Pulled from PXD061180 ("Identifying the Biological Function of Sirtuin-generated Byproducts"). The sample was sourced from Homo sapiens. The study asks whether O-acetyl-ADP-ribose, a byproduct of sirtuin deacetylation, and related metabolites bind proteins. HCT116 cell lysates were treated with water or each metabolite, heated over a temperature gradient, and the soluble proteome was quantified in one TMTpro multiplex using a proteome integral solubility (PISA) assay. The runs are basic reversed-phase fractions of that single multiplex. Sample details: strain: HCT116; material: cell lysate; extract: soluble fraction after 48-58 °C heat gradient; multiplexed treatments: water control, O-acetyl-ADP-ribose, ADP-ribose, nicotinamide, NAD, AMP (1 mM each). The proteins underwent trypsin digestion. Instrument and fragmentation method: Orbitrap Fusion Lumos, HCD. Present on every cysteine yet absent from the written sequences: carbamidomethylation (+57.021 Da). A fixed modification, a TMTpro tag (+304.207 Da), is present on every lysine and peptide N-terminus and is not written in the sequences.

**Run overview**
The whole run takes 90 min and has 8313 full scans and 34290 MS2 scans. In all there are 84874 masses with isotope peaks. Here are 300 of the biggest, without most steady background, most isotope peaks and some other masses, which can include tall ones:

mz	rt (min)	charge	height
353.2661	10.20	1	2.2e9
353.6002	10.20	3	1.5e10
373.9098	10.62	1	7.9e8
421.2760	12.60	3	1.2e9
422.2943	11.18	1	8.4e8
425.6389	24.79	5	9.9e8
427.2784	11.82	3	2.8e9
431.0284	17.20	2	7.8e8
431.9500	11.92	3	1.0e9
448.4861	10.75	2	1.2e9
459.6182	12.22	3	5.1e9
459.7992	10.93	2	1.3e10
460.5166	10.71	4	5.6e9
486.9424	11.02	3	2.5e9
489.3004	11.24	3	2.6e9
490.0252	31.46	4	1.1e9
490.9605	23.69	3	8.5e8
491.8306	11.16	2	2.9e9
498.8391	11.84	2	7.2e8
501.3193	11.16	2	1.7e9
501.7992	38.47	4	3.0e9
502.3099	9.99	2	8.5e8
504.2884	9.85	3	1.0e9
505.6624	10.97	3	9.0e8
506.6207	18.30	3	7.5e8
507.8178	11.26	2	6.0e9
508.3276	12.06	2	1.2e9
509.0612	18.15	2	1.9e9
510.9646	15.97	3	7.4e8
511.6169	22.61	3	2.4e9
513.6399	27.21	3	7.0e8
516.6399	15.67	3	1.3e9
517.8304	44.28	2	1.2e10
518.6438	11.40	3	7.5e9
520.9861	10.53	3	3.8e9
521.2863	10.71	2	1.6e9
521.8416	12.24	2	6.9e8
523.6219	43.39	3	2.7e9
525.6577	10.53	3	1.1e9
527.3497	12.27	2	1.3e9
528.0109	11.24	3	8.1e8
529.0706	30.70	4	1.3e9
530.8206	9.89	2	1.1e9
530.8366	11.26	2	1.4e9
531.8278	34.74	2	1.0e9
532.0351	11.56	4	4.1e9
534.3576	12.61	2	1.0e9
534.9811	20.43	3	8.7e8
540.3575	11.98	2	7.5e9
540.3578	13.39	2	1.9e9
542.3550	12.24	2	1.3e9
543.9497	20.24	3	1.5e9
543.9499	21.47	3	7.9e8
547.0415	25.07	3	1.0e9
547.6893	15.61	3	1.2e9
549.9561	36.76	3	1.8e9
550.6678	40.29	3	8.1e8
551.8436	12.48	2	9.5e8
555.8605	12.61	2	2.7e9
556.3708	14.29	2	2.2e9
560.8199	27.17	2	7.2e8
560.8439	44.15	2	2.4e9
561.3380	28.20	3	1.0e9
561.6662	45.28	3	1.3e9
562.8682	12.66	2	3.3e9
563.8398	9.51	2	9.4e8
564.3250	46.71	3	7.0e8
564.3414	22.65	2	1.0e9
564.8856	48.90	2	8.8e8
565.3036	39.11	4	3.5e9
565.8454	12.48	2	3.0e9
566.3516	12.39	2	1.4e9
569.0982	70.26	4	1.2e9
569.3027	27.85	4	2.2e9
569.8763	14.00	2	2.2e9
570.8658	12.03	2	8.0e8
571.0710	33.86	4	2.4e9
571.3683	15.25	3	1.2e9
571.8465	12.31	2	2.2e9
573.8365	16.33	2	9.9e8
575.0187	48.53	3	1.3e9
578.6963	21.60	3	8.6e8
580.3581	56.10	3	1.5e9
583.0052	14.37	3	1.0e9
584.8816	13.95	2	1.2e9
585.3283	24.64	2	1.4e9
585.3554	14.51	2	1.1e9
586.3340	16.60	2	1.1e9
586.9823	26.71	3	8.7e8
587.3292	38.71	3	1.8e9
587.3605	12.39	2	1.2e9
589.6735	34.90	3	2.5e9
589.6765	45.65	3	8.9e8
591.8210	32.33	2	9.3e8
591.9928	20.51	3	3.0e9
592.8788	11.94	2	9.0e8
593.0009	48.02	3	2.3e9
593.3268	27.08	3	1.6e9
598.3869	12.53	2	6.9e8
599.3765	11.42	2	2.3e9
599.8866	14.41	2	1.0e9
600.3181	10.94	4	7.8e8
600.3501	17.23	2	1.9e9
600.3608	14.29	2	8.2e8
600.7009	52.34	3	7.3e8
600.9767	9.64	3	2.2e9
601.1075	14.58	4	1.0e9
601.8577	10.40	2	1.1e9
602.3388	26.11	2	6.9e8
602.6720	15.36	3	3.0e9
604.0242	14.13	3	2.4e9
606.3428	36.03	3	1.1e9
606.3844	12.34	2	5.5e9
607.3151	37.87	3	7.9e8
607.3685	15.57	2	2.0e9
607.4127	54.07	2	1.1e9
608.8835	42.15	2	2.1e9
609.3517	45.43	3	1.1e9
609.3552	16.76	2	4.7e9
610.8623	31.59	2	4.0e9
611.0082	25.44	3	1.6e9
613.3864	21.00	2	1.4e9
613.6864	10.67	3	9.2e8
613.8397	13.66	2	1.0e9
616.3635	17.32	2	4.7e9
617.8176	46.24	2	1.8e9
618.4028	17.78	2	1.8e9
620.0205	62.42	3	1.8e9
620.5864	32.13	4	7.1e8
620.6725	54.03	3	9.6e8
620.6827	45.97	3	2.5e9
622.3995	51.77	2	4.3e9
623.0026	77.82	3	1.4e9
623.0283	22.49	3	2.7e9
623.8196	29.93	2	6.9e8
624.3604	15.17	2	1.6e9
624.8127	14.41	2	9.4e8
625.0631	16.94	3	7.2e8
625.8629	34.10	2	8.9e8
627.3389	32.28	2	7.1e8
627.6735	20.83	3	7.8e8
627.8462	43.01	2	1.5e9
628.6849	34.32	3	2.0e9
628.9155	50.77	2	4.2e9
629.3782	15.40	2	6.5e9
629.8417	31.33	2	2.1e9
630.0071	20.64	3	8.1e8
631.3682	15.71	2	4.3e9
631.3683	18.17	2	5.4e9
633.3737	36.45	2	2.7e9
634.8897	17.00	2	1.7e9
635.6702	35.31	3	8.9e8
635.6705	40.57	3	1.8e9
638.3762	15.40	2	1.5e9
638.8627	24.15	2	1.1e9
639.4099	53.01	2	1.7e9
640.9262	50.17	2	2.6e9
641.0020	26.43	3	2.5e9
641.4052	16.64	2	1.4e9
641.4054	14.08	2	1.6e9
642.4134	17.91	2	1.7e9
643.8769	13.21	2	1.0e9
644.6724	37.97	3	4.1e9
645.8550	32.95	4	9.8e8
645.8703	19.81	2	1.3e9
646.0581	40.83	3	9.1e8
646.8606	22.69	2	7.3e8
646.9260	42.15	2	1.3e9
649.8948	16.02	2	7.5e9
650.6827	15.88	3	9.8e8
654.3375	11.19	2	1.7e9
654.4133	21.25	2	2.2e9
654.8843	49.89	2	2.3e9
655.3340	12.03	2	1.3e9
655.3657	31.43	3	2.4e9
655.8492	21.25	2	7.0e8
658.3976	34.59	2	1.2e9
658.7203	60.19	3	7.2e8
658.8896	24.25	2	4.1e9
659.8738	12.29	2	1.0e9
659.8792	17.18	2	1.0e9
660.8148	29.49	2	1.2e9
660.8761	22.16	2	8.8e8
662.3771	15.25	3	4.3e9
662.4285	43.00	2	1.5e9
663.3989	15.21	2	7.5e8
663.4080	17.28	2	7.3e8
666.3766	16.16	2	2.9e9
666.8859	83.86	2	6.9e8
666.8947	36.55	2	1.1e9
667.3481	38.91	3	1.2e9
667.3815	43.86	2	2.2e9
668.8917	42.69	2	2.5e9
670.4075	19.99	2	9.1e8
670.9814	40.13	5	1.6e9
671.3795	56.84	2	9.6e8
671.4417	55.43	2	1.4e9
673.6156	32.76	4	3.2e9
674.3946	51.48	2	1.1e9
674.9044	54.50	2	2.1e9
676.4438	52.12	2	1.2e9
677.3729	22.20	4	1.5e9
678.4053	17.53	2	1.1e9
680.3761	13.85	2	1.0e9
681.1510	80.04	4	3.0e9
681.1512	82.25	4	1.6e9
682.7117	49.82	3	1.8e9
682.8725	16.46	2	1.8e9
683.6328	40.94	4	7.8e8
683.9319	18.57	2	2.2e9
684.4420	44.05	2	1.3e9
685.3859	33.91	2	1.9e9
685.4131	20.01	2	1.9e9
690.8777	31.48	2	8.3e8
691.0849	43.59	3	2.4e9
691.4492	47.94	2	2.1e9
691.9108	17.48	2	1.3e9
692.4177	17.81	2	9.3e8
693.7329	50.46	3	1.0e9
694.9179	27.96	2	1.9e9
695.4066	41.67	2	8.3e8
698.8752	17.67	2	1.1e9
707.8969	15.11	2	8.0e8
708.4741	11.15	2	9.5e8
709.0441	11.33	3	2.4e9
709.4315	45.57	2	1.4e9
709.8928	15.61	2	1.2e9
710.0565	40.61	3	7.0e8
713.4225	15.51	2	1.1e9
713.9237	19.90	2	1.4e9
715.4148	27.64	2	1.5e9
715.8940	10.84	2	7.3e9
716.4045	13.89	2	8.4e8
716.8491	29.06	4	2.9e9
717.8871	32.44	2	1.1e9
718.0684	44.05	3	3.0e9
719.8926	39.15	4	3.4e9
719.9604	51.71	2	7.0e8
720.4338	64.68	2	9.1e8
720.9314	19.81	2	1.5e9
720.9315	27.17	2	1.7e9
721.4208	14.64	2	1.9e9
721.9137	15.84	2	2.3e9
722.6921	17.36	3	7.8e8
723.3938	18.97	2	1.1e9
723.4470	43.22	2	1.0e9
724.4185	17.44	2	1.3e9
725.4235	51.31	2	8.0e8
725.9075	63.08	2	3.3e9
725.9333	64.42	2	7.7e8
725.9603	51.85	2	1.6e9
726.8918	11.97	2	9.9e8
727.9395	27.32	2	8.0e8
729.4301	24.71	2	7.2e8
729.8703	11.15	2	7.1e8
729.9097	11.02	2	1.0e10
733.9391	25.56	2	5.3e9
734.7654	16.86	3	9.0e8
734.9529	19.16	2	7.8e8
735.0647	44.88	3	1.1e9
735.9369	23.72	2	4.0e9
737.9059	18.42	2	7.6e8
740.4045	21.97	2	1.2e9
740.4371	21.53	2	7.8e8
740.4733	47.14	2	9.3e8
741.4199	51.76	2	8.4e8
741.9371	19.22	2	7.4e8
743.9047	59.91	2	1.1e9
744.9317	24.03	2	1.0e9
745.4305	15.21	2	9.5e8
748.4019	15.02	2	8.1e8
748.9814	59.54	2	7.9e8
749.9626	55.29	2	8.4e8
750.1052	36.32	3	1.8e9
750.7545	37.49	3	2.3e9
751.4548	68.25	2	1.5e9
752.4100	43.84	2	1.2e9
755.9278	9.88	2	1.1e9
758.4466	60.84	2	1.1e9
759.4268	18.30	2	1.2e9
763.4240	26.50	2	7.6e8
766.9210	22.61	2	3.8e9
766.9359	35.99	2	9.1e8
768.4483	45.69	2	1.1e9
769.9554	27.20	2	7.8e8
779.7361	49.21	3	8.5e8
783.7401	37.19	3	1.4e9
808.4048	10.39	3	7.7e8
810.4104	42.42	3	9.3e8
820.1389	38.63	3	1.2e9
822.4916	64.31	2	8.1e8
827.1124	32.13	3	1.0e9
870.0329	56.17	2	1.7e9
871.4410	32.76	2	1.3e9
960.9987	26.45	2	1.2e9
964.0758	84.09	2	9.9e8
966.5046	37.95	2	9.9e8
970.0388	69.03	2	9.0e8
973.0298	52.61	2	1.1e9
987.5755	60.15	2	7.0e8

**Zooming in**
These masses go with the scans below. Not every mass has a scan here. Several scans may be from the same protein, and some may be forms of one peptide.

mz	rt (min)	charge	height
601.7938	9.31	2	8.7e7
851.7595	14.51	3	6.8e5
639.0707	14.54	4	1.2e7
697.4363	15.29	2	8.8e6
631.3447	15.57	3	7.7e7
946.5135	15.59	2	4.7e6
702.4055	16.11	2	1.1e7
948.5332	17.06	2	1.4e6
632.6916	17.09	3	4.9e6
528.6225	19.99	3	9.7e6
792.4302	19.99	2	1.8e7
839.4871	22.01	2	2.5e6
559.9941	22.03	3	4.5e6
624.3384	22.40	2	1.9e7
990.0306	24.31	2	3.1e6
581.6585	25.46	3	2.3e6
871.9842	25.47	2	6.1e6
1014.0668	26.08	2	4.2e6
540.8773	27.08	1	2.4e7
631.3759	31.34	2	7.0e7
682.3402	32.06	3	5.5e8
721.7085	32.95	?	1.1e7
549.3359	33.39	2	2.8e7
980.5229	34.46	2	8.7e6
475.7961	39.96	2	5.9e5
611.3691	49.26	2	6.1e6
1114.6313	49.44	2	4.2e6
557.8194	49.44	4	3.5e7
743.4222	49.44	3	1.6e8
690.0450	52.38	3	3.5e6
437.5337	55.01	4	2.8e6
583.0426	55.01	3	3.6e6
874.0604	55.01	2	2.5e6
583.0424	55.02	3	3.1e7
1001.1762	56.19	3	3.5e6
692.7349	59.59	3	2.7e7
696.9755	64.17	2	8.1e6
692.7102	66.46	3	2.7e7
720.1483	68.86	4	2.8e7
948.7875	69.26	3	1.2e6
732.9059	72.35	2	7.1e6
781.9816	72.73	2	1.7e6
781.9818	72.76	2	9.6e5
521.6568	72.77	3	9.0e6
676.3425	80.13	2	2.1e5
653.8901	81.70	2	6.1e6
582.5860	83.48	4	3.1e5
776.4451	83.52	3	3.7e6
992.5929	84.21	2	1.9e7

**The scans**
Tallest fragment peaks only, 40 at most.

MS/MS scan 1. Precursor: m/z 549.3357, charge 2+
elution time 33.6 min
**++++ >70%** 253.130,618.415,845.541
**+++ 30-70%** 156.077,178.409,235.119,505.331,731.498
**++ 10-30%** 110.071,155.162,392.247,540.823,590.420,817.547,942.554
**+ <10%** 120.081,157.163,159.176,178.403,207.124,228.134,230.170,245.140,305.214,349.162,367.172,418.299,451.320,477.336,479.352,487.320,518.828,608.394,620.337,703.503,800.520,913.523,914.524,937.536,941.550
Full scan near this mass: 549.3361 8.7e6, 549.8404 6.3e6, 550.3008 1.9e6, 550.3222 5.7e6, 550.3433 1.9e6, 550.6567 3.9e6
Interpretation: SLLLNPH, highly likely; alternatively SILLNPH, less likely
Mass alone cannot separate the I and L versions.
Fragment annotation for the leading candidate: 156.077 y1 +H, 253.130 y2 +P, 367.172 y3 +N, 392.247 b1 +S, 505.331 b2 +L, 618.415 b3 +L, 731.498 b4 +L, 845.541 b5 +N, 235.119 y2-H2O, 349.162 y3-H2O, 487.320 b2-H2O, 477.336 a2, 590.420 a3, 703.503 a4, 817.547 a5, 540.823 prec-NH3++, 228.134 int LN, 110.071 Imm-H, 305.214 tag ion

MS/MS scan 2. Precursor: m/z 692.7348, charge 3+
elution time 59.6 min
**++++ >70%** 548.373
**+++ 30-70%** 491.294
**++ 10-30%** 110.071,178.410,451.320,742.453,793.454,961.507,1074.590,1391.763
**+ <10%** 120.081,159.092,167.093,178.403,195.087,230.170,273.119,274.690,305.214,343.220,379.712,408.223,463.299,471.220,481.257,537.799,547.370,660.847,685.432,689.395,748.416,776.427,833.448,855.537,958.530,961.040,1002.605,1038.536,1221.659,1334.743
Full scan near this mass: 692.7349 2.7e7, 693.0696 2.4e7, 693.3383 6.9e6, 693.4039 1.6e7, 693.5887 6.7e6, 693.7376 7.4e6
Interpretation: WPTSGQLFLGHPK, almost certain
Fragment annotation: 451.320 y1 +K, 548.373 y2 +P, 274.690 y2++, 685.432 y3 +H, 343.220 y3++, 742.453 y4 +G, 855.537 y5 +L, 1002.605 y6 +F, 793.454 y12++, 491.294 b1 +W, 689.395 b3 +PT, 776.427 b4 +S, 833.448 b5 +G, 961.507 b6 +Q, 1074.590 b7 +L, 1221.659 b8 +F, 1334.743 b9 +L, 1391.763 b10 +G, 463.299 a1, 167.093 int GH-CO, 195.087 int GH, 273.119 int SGQ, 471.220 int PTSGQ, 110.071 Imm-H, 120.081 Imm-F, 159.092 Imm-W, 305.214 tag ion

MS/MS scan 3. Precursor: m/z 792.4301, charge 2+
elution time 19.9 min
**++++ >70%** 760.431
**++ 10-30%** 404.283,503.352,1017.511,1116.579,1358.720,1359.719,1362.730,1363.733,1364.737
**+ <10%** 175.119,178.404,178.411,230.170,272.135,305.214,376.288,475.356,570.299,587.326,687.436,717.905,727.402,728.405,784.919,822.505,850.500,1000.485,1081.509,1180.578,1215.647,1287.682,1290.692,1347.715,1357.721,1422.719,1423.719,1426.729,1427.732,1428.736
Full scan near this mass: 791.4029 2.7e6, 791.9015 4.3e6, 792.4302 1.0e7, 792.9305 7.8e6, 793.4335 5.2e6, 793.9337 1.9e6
Interpretation: VVPSYM[Oxidation]QAVNR, almost certain
Fragment annotation: 175.119 y1 +R, 587.326 y5, 1081.509 y9, 1180.578 y10 +V, 404.283 b1 +V, 503.352 b2 +V, 687.436 b4 +PS, 850.500 b5 +Y, 272.135 y2-NH3, 570.299 y5-NH3, 1017.511 y9-CH4SO, 1116.579 y10-CH4SO, 376.288 a1, 475.356 a2, 822.505 a5, 760.431 prec-CH4SO++, 305.214 tag ion

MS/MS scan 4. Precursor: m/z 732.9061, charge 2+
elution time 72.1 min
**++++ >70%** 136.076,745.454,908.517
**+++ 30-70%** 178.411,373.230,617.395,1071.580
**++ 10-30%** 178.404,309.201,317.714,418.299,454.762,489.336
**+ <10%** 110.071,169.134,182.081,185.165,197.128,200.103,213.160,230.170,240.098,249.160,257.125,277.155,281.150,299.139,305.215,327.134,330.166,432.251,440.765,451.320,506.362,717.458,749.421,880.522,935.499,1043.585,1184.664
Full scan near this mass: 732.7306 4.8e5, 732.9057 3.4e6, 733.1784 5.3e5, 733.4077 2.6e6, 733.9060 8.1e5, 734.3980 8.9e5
Interpretation: LAQQYYLVY, almost certain
Fragment annotation: 182.081 y1 +Y, 281.150 y2 +V, 418.299 b1 +L, 489.336 b2 +A, 617.395 b3 +Q, 745.454 b4 +Q, 908.517 b5 +Y, 1071.580 b6 +Y, 1184.664 b7 +L, 717.458 a4, 880.522 a5, 1043.585 a6, 185.165 int LV-CO, 200.103 int AQ, 213.160 int LV, 249.160 int YL-CO, 257.125 int QQ, 277.155 int YL, 299.139 int YY-CO, 327.134 int YY, 136.076 Imm-Y, 305.215 tag ion

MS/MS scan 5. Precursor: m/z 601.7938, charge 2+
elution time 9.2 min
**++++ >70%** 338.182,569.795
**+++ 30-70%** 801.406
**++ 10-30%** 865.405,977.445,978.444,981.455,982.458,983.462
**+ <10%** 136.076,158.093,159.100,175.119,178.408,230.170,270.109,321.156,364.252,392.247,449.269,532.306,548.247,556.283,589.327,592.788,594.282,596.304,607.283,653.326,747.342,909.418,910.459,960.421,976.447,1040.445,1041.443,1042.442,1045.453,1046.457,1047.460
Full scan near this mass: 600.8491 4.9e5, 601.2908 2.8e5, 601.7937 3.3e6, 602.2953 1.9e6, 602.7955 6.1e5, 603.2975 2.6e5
Interpretation: SGM[Oxidation]GPDYR, almost certain
Fragment annotation: 175.119 y1 +R, 338.182 y2 +Y, 607.283 y5 +GPD, 392.247 b1 +S, 449.269 b2 +G, 596.304 b3 +M[Oxidation], 653.326 b4 +G, 865.405 b6 +PD, 158.093 y1-NH3, 321.156 y2-NH3, 747.342 y7-CH4SO, 532.306 b3-CH4SO, 589.327 b4-CH4SO, 801.406 b6-CH4SO, 364.252 a1, 569.795 prec-CH4SO++, 592.788 prec-H2O++, 270.109 int GPD, 136.076 Imm-Y

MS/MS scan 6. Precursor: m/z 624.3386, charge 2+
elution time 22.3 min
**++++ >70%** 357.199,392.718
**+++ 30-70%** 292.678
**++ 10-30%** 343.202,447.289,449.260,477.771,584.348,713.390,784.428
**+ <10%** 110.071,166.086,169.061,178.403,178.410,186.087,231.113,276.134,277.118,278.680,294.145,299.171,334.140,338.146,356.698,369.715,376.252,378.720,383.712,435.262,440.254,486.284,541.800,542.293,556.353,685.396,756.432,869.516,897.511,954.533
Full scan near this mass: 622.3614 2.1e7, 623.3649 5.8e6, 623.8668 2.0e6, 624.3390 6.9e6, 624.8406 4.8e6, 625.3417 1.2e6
Interpretation: AAHEALGQF, almost certain
Fragment annotation: 166.086 y1 +F, 294.145 y2 +Q, 376.252 b1 +A, 447.289 b2 +A, 584.348 b3 +H, 713.390 b4 +E, 357.199 b4++, 784.428 b5 +A, 392.718 b5++, 897.511 b6 +L, 449.260 b6++, 954.533 b7 +G, 477.771 b7++, 541.800 b8++ +Q, 276.134 y2-H2O, 277.118 y2-NH3, 334.140 y3-NH3, 383.712 b5-H2O++, 440.254 b6-H2O++, 556.353 a3, 685.396 a4, 756.432 a5, 869.516 a6, 186.087 int GQ, 299.171 int LGQ, 338.146 int AHE, 110.071 Imm-H

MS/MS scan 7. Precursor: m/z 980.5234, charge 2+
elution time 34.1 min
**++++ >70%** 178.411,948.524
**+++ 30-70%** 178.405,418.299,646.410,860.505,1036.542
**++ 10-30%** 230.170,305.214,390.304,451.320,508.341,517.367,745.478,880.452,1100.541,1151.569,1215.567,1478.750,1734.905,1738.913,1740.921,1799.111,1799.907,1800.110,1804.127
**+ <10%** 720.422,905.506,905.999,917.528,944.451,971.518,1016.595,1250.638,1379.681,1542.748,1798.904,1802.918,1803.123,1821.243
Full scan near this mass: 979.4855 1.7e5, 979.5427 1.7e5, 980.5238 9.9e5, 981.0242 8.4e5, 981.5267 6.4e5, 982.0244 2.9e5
Interpretation: ILDVDWCTSDK, more likely than not
Fragment annotation: 451.320 y1 +K, 1100.541 y6, 1215.567 y7 +D, 1542.748 y10 +LDV, 418.299 b1 +I, 646.410 b3 +LD, 745.478 b4 +V, 860.505 b5 +D, 390.304 a1, 971.518 prec-H2O++, 305.214 tag ion

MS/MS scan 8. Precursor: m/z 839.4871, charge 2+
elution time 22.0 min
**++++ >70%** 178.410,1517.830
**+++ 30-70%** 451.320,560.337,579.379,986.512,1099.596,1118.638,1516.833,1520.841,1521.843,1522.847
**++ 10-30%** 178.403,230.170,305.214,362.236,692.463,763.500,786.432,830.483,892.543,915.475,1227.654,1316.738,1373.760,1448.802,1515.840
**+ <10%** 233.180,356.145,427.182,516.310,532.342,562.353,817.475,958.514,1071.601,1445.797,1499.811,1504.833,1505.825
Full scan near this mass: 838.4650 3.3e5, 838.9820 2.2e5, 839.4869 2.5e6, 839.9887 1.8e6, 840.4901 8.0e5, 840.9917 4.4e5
Interpretation: GPTPEEAIQK, almost certain
Fragment annotation: 451.320 y1 +K, 579.379 y2 +Q, 692.463 y3 +I, 763.500 y4 +A, 892.543 y5 +E, 1118.638 y7 +PE, 1316.738 y9 +PT, 362.236 b1 +G, 560.337 b3 +PT, 786.432 b5 +PE, 915.475 b6 +E, 986.512 b7 +A, 1099.596 b8 +I, 1227.654 b9 +Q, 562.353 y2-NH3, 532.342 a3, 958.514 a7, 1071.601 a8, 830.483 prec-H2O++, 356.145 int PEE, 427.182 int PEEA, 305.214 tag ion

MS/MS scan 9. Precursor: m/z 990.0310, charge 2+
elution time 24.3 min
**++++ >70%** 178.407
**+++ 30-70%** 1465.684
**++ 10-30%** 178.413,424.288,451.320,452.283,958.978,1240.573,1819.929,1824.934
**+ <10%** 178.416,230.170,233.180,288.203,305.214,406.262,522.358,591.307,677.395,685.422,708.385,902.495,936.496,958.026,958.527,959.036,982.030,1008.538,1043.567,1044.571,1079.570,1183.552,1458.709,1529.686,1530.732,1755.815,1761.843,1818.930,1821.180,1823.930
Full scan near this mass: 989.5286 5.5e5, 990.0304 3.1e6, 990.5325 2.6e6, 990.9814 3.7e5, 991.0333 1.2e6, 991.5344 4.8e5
Interpretation: TNTSLDAASEYAK, highly likely
Fragment annotation: 451.320 y1 +K, 522.358 y2 +A, 685.422 y3 +Y, 1043.567 y7, 406.262 b1 +T, 708.385 b4 +NTS, 936.496 b6 +LD, 305.214 tag ion

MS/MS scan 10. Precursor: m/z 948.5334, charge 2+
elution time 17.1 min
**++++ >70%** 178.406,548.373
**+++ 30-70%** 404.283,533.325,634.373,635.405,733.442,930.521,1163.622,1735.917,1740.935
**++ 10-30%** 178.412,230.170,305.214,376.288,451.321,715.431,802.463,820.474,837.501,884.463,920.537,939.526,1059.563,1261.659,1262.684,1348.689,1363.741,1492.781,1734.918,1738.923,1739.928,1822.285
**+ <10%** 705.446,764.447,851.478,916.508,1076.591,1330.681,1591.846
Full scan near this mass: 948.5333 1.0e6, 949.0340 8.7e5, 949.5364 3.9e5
Interpretation: VETVSQPSESPK, almost certain
Fragment annotation: 451.321 y1 +K, 548.373 y2 +P, 635.405 y3 +S, 764.447 y4 +E, 851.478 y5 +S, 1076.591 y7 +QP, 1163.622 y8 +S, 1262.684 y9 +V, 1363.741 y10 +T, 1492.781 y11 +E, 404.283 b1 +V, 533.325 b2 +E, 634.373 b3 +T, 733.442 b4 +V, 820.474 b5 +S, 1261.659 b9, 1348.689 b10 +S, 1059.563 y7-NH3, 715.431 b4-H2O, 802.463 b5-H2O, 930.521 b6-H2O, 1330.681 b10-H2O, 376.288 a1, 705.446 a4, 939.526 prec-H2O++, 305.214 tag ion

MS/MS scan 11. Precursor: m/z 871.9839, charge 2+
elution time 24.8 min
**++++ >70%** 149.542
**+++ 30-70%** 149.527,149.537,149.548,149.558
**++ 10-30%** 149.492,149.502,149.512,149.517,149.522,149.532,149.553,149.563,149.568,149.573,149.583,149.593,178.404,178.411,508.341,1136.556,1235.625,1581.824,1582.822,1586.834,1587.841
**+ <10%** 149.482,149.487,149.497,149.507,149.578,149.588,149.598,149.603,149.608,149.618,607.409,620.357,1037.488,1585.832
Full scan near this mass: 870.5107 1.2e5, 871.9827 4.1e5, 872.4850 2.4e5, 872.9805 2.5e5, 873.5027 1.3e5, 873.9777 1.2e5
Interpretation: SLDEQCVVGK, highly likely
Fragment annotation: 508.341 y2 +GK, 607.409 y3 +V, 620.357 b3 +SLD, 1037.488 b6 +EQC, 1136.556 b7 +V, 1235.625 b8 +V

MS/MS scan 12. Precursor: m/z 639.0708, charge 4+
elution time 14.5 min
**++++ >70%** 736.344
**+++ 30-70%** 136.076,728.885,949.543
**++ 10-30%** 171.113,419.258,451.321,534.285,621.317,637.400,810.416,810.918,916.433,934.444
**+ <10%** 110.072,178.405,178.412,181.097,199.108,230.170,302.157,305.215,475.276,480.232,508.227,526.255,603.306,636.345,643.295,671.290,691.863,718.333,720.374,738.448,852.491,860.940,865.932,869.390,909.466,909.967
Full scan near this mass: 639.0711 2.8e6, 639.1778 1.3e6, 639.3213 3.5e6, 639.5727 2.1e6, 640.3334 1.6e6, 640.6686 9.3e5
Interpretation: NDSDPTYGQQGHPNTWK, almost certain
Fragment annotation: 451.321 y1 +K, 637.400 y2 +W, 738.448 y3 +T, 852.491 y4 +N, 949.543 y5 +P, 475.276 y5++, 636.345 y8++ +QGH, 728.885 y10++ +GQ, 810.416 y11++ +Y, 860.940 y12++ +T, 909.466 y13++ +P, 419.258 b1 +N, 534.285 b2 +D, 621.317 b3 +S, 736.344 b4 +D, 934.444 b6 +PT, 691.863 y9-NH3++, 720.374 y10-NH3++, 603.306 b3-H2O, 718.333 b4-H2O, 916.433 b6-H2O, 171.113 int PT-CO, 181.097 int PT-H2O, 199.108 int PT, 110.072 Imm-H, 136.076 Imm-Y, 305.215 tag ion, 810.918 y11++ iso1, 909.967 y13++ iso1

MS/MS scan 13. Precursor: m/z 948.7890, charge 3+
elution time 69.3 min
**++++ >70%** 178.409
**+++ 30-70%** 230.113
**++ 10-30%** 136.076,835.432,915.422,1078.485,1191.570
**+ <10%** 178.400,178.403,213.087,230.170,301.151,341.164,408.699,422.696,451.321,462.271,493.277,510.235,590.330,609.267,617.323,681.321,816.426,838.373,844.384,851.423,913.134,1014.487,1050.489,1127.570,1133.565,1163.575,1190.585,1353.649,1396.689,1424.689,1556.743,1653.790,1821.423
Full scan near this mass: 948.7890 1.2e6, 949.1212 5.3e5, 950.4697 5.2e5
Interpretation: GGM[Oxidation]DYAYIPPPGLQPEPGYGYAPN, highly likely
Fragment annotation: 230.113 y2 +PN, 301.151 y3 +A, 838.373 y8, 1556.743 y15, 1653.790 y16 +P, 681.321 b4, 844.384 b5 +Y, 915.422 b6 +A, 1078.485 b7 +Y, 1191.570 b8 +I, 213.087 y2-NH3, 617.323 b4-CH4SO, 851.423 b6-CH4SO, 1014.487 b7-CH4SO, 1127.570 b8-CH4SO, 1050.489 a7, 1163.575 a8, 462.271 int PPPGL, 493.277 int PPGLQ, 590.330 int PPPGLQ, 609.267 int PGYGYA, 136.076 Imm-Y

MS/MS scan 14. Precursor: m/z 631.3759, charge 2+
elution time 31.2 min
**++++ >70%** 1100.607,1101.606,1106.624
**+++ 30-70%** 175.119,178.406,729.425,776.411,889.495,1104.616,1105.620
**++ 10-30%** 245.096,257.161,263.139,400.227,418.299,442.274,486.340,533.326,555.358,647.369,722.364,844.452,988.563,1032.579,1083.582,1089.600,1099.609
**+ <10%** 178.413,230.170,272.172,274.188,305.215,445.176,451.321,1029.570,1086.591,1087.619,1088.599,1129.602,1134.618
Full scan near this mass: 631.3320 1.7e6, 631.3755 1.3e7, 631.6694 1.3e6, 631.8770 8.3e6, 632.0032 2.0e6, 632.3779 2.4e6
Interpretation: IDNELVVR, almost certain
Fragment annotation: 175.119 y1 +R, 274.188 y2 +V, 486.340 y4 +LV, 729.425 y6 +NE, 844.452 y7 +D, 418.299 b1 +I, 533.326 b2 +D, 647.369 b3 +N, 776.411 b4 +E, 889.495 b5 +L, 988.563 b6 +V, 257.161 y2-NH3, 305.215 tag ion

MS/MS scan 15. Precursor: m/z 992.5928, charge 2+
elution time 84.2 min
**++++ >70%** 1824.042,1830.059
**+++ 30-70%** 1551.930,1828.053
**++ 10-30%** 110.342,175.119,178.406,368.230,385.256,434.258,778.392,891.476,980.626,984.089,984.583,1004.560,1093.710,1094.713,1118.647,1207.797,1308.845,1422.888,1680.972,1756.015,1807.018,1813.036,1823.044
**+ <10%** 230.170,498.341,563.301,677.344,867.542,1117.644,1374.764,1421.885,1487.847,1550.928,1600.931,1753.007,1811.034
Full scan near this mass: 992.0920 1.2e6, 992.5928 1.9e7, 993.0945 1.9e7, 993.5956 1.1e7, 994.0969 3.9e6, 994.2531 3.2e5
Interpretation: EENTIILQQLLPLR, almost certain
Fragment annotation: 175.119 y1 +R, 385.256 y3 +PL, 498.341 y4 +L, 867.542 y7 +QQL, 980.626 y8 +L, 1093.710 y9 +I, 1421.885 y12 +NTI, 1550.928 y13 +E, 434.258 b1 +E, 563.301 b2 +E, 677.344 b3 +N, 778.392 b4 +T, 891.476 b5 +I, 1004.560 b6 +I, 1117.644 b7 +L, 368.230 y3-NH3, 984.089 prec-NH3++, 984.583 prec-NH3++ iso1, 1118.647 b7 iso1

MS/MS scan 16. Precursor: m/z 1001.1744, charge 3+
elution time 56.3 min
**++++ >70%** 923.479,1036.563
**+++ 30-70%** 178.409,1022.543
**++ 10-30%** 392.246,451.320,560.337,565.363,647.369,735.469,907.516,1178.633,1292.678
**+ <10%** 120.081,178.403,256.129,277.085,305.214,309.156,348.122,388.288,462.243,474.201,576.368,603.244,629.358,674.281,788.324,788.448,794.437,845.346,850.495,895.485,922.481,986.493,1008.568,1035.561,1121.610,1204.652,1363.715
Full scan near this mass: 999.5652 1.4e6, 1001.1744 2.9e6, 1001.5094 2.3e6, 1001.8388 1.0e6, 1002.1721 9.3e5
Interpretation: SPASFEIPASAM[Oxidation]EANGVDGDGLNK, almost certain
Fragment annotation: 451.320 y1 +K, 565.363 y2 +N, 735.469 y4 +GL, 850.495 y5 +D, 907.516 y6 +G, 1022.543 y7 +D, 1121.610 y8 +V, 1178.633 y9 +G, 1292.678 y10 +N, 1363.715 y11 +A, 392.246 b1 +S, 560.337 b3 +PA, 647.369 b4 +S, 794.437 b5 +F, 923.479 b6 +E, 1036.563 b7 +I, 1204.652 b9 +PA, 629.358 b4-H2O, 895.485 a6, 1008.568 a7, 256.129 int PAS, 277.085 int M[Oxidation]E, 348.122 int AM[Oxidation]E, 474.201 int PASAM[Oxidation], 603.244 int PASAM[Oxidation]E, 120.081 Imm-F, 305.214 tag ion

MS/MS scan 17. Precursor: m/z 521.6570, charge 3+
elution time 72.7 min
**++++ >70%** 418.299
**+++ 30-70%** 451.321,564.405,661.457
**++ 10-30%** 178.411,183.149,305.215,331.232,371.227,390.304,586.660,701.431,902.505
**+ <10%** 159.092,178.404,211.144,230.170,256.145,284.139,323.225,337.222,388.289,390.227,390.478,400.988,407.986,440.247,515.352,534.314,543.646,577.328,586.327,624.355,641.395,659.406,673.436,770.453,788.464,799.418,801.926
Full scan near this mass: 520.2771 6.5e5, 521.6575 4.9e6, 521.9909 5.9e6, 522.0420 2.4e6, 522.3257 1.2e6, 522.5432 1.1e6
Interpretation: LPWSNPLK, almost certain
Fragment annotation: 451.321 y1 +K, 564.405 y2 +L, 661.457 y3 +P, 331.232 y3++, 418.299 b1 +L, 515.352 b2 +P, 701.431 b3 +W, 788.464 b4 +S, 902.505 b5 +N, 770.453 b4-H2O, 390.304 a1, 673.436 a3, 183.149 int PL-CO, 211.144 int PL, 256.145 int PW-CO, 284.139 int PW, 159.092 Imm-W, 305.215 tag ion

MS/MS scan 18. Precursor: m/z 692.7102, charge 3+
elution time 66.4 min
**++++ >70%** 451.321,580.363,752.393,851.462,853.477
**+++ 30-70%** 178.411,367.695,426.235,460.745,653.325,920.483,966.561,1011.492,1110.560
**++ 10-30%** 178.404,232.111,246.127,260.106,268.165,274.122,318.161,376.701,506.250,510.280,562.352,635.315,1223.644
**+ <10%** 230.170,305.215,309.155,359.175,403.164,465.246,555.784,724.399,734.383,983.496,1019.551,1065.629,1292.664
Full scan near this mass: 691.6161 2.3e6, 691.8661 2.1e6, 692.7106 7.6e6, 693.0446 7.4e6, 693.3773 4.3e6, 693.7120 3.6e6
Interpretation: CSTVVCVICLEK, almost certain
Fragment annotation: 451.321 y1 +K, 580.363 y2 +E, 853.477 y4 +CL, 966.561 y5 +I, 1065.629 y6 +V, 465.246 b1 +C, 653.325 b3 +ST, 752.393 b4 +V, 851.462 b5 +V, 1011.492 b6 +C, 1110.560 b7 +V, 1223.644 b8 +I, 562.352 y2-H2O, 635.315 b3-H2O, 734.383 b4-H2O, 724.399 a4, 983.496 a6, 232.111 int VC-CO, 246.127 int IC-CO, 260.106 int VC, 274.122 int IC, 359.175 int VVC, 403.164 int CLE, 305.215 tag ion

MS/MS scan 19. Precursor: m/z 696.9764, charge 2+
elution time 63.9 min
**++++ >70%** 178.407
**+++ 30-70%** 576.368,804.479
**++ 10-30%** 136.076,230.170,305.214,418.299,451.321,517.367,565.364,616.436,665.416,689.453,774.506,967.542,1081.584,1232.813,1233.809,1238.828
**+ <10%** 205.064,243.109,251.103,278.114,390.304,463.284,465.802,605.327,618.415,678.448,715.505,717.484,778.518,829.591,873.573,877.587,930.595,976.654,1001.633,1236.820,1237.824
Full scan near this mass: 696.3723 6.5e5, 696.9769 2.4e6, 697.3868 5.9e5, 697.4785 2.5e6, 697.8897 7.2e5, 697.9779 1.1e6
Interpretation: LVVVLNK, almost certain
Fragment annotation: 451.321 y1 +K, 565.364 y2 +N, 678.448 y3 +L, 418.299 b1 +L, 517.367 b2 +V, 616.436 b3 +V, 715.505 b4 +V, 390.304 a1, 305.214 tag ion

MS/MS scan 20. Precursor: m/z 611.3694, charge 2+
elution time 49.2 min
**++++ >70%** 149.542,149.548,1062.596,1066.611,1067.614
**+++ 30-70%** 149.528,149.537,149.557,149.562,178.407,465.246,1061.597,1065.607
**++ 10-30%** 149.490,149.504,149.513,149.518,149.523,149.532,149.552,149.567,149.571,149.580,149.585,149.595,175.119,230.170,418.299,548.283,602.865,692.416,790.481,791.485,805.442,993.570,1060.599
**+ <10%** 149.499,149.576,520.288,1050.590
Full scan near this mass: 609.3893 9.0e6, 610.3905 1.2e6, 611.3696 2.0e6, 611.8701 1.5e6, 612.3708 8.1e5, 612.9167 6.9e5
Interpretation: LCLVIGSR, highly likely
Fragment annotation: 175.119 y1 +R, 418.299 b1 +L, 790.481 b4 +CLV, 602.865 prec-NH3++

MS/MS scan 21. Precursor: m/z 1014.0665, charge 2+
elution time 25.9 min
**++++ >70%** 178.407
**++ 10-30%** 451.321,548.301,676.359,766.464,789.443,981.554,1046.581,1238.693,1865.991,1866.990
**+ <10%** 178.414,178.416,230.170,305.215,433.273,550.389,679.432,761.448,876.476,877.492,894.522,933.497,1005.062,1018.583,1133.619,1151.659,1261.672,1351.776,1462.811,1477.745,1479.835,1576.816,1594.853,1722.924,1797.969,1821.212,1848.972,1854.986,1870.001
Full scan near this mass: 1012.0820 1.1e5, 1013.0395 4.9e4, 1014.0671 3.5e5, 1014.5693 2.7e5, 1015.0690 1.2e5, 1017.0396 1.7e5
Interpretation: QDQISGLSQSEVK, almost certain
Fragment annotation: 451.321 y1 +K, 550.389 y2 +V, 679.432 y3 +E, 766.464 y4 +S, 894.522 y5 +Q, 981.554 y6 +S, 1151.659 y8 +GL, 1238.693 y9 +S, 1351.776 y10 +I, 1479.835 y11 +Q, 1594.853 y12 +D, 433.273 b1 +Q, 548.301 b2 +D, 676.359 b3 +Q, 789.443 b4 +I, 876.476 b5 +S, 933.497 b6 +G, 1046.581 b7 +L, 1133.619 b8 +S, 1261.672 b9 +Q, 1477.745 b11 +SE, 1576.816 b12 +V, 877.492 y5-NH3, 1462.811 y11-NH3, 761.448 a4, 1018.583 a7, 1005.062 prec-H2O++, 305.215 tag ion

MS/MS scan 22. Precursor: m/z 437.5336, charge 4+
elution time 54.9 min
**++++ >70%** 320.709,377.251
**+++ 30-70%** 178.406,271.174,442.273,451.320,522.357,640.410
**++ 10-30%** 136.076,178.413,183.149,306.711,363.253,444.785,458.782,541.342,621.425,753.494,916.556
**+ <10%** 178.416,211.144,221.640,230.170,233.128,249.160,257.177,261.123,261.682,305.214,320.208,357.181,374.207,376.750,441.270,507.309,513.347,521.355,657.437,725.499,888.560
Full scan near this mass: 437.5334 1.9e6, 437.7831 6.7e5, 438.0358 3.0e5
Interpretation: HVVLYPLVAK, almost certain
Fragment annotation: 451.320 y1 +K, 522.357 y2 +A, 261.682 y2++, 621.425 y3 +V, 442.273 b1 +H, 221.640 b1++, 541.342 b2 +V, 271.174 b2++, 640.410 b3 +V, 320.709 b3++, 753.494 b4 +L, 377.251 b4++, 916.556 b5 +Y, 458.782 b5++, 507.309 b6++ +P, 513.347 a2, 725.499 a4, 888.560 a5, 183.149 int PL-CO, 211.144 int PL, 233.128 int YP-CO, 261.123 int YP, 374.207 int LYP, 136.076 Imm-Y, 305.214 tag ion

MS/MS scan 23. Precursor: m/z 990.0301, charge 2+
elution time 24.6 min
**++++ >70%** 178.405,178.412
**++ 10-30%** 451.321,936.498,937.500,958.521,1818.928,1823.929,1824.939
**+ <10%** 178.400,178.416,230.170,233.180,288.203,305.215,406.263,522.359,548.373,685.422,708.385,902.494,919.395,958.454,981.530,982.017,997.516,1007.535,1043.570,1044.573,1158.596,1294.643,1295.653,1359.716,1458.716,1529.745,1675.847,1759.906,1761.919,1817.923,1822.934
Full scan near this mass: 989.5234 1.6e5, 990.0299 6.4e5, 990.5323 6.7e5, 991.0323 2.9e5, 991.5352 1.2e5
The same precursor as scan 9 and at about the same time. Shared peaks include that scan's b1, b4, b6, y1, y2, y3 and y7.
Interpretation: TNTSLDAASEYAK, almost certain
Fragment annotation: 451.321 y1 +K, 522.359 y2 +A, 685.422 y3 +Y, 1043.570 y7, 1158.596 y8 +D, 406.263 b1 +T, 708.385 b4 +NTS, 936.498 b6 +LD, 1007.535 b7 +A, 1294.643 b10 +ASE, 981.530 prec-NH3++, 305.215 tag ion, 937.500 b6 iso1, 1044.573 y7 iso1, 1295.653 b10 iso1

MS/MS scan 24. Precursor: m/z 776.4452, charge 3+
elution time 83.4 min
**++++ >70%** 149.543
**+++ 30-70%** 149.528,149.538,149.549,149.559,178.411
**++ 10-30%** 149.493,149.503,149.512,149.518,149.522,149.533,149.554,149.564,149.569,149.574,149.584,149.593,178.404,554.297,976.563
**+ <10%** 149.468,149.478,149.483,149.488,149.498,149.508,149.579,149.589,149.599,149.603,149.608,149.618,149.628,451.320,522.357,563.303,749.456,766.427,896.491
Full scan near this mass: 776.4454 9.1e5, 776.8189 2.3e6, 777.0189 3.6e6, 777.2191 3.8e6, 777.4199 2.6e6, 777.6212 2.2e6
Interpretation: LIM[Oxidation]AM[Oxidation]QTLIPIDEAK, highly likely
Fragment annotation: 451.320 y1 +K, 522.357 y2 +A, 766.427 y4 +DE, 976.563 y6 +PI, 749.456 b4, 896.491 b5 +M[Oxidation]

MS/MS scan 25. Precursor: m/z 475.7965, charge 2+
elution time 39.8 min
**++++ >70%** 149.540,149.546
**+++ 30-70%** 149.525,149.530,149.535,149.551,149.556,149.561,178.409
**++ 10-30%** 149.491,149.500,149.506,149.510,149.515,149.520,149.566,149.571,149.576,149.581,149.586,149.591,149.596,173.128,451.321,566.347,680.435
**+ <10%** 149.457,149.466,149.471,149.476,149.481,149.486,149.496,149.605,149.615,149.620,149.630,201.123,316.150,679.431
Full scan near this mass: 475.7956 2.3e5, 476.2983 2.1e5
Interpretation: not identified

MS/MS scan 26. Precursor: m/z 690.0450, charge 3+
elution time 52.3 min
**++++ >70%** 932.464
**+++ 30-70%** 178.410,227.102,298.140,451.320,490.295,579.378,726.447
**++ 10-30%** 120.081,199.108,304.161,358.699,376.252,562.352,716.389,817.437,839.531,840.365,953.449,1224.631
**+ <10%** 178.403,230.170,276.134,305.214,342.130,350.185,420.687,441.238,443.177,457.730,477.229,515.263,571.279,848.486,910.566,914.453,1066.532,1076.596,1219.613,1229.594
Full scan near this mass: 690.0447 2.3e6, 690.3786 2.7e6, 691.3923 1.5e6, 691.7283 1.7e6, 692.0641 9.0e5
Interpretation: ANPETDPEALFQK, almost certain
Fragment annotation: 451.320 y1 +K, 579.378 y2 +Q, 726.447 y3 +F, 839.531 y4 +L, 910.566 y5 +A, 376.252 b1 +A, 490.295 b2 +N, 716.389 b4 +PE, 817.437 b5 +T, 932.464 b6 +D, 1229.594 b9 +PEA, 562.352 y2-NH3, 914.453 b6-H2O, 199.108 int PE-CO, 227.102 int PE, 276.134 int FQ, 298.140 int PEA, 342.130 int DPE, 443.177 int PETD, 120.081 Imm-F, 305.214 tag ion

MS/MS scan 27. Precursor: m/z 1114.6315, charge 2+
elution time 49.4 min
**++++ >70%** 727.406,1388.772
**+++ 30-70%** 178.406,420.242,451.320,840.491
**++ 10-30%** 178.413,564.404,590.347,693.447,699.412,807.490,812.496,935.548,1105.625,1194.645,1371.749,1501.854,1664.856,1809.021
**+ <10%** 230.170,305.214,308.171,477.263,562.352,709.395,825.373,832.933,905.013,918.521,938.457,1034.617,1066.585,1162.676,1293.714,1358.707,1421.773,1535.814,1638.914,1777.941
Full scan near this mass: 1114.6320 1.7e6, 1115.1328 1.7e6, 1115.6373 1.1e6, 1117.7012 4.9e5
Interpretation: N[Deamidated]GLHLPEQVQNEIK, almost certain
Fragment annotation: 451.320 y1 +K, 564.404 y2 +I, 693.447 y3 +E, 807.490 y4 +N, 935.548 y5 +Q, 1034.617 y6 +V, 1162.676 y7 +Q, 1388.772 y9 +PE, 1501.854 y10 +L, 1638.914 y11 +H, 1809.021 y13 +GL, 905.013 y13++, 420.242 b1 +N[Deamidated], 477.263 b2 +G, 590.347 b3 +L, 727.406 b4 +H, 840.491 b5 +L, 1066.585 b7 +PE, 1194.645 b8 +Q, 1293.714 b9 +V, 1421.773 b10 +Q, 1535.814 b11 +N, 1664.856 b12 +E, 832.933 b12++, 1777.941 b13 +I, 918.521 y5-NH3, 1371.749 y9-NH3, 709.395 b4-H2O, 562.352 a3, 699.412 a4, 812.496 a5, 1105.625 prec-H2O++, 308.171 int GLH, 305.214 tag ion

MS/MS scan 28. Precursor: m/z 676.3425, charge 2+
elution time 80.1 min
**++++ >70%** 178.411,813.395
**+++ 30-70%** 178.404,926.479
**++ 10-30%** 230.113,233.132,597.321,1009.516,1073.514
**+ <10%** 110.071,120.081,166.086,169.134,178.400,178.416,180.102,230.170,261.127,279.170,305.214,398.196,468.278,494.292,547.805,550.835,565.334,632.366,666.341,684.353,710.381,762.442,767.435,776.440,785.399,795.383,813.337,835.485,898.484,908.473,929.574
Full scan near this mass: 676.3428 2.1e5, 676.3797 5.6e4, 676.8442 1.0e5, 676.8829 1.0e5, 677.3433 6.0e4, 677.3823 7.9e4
Interpretation: YESELM[Oxidation]IF, almost certain
Fragment annotation: 166.086 y1 +F, 279.170 y2 +I, 468.278 b1 +Y, 597.321 b2 +E, 684.353 b3 +S, 813.395 b4 +E, 926.479 b5 +L, 1073.514 b6 +M[Oxidation], 666.341 b3-H2O, 795.383 b4-H2O, 908.473 b5-H2O, 1009.516 b6-CH4SO, 785.399 a4, 898.484 a5, 233.132 int LM[Oxidation]-CO, 261.127 int LM[Oxidation], 120.081 Imm-F, 305.214 tag ion

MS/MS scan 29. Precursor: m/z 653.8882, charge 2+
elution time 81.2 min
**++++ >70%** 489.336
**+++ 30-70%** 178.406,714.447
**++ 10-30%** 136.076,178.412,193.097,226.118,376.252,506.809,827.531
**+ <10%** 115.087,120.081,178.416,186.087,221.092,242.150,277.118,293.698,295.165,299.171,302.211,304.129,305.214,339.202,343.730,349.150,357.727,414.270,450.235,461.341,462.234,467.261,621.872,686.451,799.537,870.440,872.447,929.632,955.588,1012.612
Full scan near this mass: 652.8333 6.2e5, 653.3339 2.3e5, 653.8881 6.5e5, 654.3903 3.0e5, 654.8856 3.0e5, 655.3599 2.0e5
Interpretation: AIPQLQGYL, almost certain
Fragment annotation: 295.165 y2 +YL, 376.252 b1 +A, 489.336 b2 +I, 714.447 b4 +PQ, 827.531 b5 +L, 955.588 b6 +Q, 1012.612 b7 +G, 462.234 y4-H2O, 461.341 a2, 686.451 a4, 799.537 a5, 186.087 int QG, 193.097 int GY-CO, 221.092 int GY, 226.118 int PQ, 242.150 int QL, 299.171 int LQG, 339.202 int IPQ, 349.150 int QGY, 467.261 int PQLQ, 136.076 Imm-Y, 305.214 tag ion

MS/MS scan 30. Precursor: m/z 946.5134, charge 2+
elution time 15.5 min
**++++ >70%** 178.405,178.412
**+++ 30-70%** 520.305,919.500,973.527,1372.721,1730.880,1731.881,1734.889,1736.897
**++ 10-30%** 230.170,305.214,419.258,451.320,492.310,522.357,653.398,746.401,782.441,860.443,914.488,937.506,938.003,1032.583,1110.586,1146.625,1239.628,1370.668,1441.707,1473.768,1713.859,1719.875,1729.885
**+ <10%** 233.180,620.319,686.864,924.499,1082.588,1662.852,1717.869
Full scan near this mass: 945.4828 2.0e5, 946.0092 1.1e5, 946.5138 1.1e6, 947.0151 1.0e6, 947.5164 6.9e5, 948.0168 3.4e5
Interpretation: NTPENLHEMAK, almost certain
Fragment annotation: 451.320 y1 +K, 522.357 y2 +A, 653.398 y3 +M, 782.441 y4 +E, 919.500 y5 +H, 1032.583 y6 +L, 1146.625 y7 +N, 1372.721 y9 +PE, 686.864 y9++, 1473.768 y10 +T, 419.258 b1 +N, 520.305 b2 +T, 746.401 b4 +PE, 860.443 b5 +N, 973.527 b6 +L, 1110.586 b7 +H, 1239.628 b8 +E, 620.319 b8++, 1370.668 b9 +M, 1441.707 b10 +A, 492.310 a2, 1082.588 a7, 937.506 prec-H2O++, 938.003 prec-NH3++, 305.214 tag ion

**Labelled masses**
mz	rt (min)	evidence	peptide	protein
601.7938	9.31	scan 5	SGM[Oxidation]GPDYR	PSMA2
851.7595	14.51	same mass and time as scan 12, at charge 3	NDSDPTYGQQGHPNTWK	LPP
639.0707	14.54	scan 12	NDSDPTYGQQGHPNTWK	LPP
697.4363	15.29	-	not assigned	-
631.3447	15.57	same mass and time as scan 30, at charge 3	NTPENLHEMAK	LACTB2
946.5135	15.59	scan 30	NTPENLHEMAK	LACTB2
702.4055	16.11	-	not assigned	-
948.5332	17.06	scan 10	VETVSQPSESPK	SCAF11
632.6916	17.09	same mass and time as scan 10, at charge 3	VETVSQPSESPK	SCAF11
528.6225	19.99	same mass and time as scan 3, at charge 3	VVPSYM[Oxidation]QAVNR	IPO4
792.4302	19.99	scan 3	VVPSYM[Oxidation]QAVNR	IPO4
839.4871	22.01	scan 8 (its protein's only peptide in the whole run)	GPTPEEAIQK	CHMP4A (rests on one peptide)
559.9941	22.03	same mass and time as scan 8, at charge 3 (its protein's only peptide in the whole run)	GPTPEEAIQK	CHMP4A (rests on one peptide)
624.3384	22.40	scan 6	AAHEALGQF	IPO4
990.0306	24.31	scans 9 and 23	TNTSLDAASEYAK	NLN
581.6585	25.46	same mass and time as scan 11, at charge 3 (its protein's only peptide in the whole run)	SLDEQCVVGK	PLSCR1 (rests on one peptide)
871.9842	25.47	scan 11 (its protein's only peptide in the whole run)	SLDEQCVVGK	PLSCR1 (rests on one peptide)
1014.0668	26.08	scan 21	QDQISGLSQSEVK	SCAF11
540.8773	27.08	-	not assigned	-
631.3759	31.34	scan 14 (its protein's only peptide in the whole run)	IDNELVVR	CYB5R2 (rests on one peptide)
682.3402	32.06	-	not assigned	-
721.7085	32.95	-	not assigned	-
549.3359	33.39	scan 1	SLLLNPH	ZNHIT3 (or a close relative)
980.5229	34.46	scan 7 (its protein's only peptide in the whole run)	ILDVDWCTSDK (uncertain)	WDR11, if the peptide is right (rests on one peptide)
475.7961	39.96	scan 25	not assigned	-
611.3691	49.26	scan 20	LCLVIGSR	EEFSEC
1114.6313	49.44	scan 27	N[Deamidated]GLHLPEQVQNEIK	NLN
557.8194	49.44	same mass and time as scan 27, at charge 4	N[Deamidated]GLHLPEQVQNEIK	NLN
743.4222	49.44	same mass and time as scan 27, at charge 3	N[Deamidated]GLHLPEQVQNEIK	NLN
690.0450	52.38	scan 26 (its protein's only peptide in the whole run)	ANPETDPEALFQK	SGF29 (rests on one peptide)
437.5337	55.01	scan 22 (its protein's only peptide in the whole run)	HVVLYPLVAK	AIP (rests on one peptide)
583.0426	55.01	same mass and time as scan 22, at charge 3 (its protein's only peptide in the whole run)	HVVLYPLVAK	AIP (rests on one peptide)
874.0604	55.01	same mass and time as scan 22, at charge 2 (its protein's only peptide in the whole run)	HVVLYPLVAK	AIP (rests on one peptide)
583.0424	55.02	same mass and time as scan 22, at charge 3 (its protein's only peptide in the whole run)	HVVLYPLVAK	AIP (rests on one peptide)
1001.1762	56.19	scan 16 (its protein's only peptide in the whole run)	SPASFEIPASAM[Oxidation]EANGVDGDGLNK	TACC2 (rests on one peptide)
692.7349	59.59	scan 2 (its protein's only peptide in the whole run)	WPTSGQLFLGHPK	FUCA2 (rests on one peptide)
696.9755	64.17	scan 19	LVVVLNK	EEFSEC
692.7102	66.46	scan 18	CSTVVCVICLEK	ZNHIT3
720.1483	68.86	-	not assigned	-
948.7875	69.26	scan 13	GGM[Oxidation]DYAYIPPPGLQPEPGYGYAPN	LPP
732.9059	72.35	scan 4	LAQQYYLVY	PSMA2
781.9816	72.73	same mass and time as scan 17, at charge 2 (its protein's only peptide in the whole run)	LPWSNPLK	THUMPD3 (rests on one peptide)
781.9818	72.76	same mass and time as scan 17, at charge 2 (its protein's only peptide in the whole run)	LPWSNPLK	THUMPD3 (rests on one peptide)
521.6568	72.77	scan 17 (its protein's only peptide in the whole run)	LPWSNPLK	THUMPD3 (rests on one peptide)
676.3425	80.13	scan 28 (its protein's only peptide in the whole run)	YESELM[Oxidation]IF	MICAL3 (rests on one peptide)
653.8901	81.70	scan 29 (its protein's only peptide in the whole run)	AIPQLQGYL	RPL6 (rests on one peptide)
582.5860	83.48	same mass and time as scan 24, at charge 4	LIM[Oxidation]AM[Oxidation]QTLIPIDEAK	IPO4
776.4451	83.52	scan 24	LIM[Oxidation]AM[Oxidation]QTLIPIDEAK	IPO4
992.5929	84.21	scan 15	EENTIILQQLLPLR	NLN

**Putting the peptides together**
- Scans 1 and 18: 2 peptides of Zinc finger HIT domain-containing protein 3 (ZNHIT3, Q15649). These scans cover residues 6-17 and 103-109 of its 155 residues. 1 of the peptides could also come from a close relative.
- Scans 3, 6 and 24: 3 peptides of Importin-4 (IPO4, Q8TEX9). These scans cover residues 206-220, 716-724 and 751-761 of its 1081 residues.
- Scans 4 and 5: 2 peptides of Proteasome subunit alpha type-2 (PSMA2, P25787). These scans cover residues 77-84 and 93-101 of its 234 residues.
- Scans 9, 15, 23 and 27: 3 peptides of Neurolysin, mitochondrial (NLN, Q9BYT8). These scans cover residues 176-189, 274-287 and 590-602 of its 704 residues.
- Scans 10 and 21: 2 peptides of Protein SCAF11 (SCAF11, Q99590). These scans cover residues 526-538 and 767-778 of its 1463 residues.
- Scans 12 and 13: 2 peptides of Lipoma-preferred partner (LPP, Q93052). These scans cover residues 269-292 and 311-327 of its 612 residues.
- Scans 19 and 20: 2 peptides of Selenocysteine-specific elongation factor (EEFSEC, P57772). These scans cover residues 141-147 and 425-432 of its 596 residues.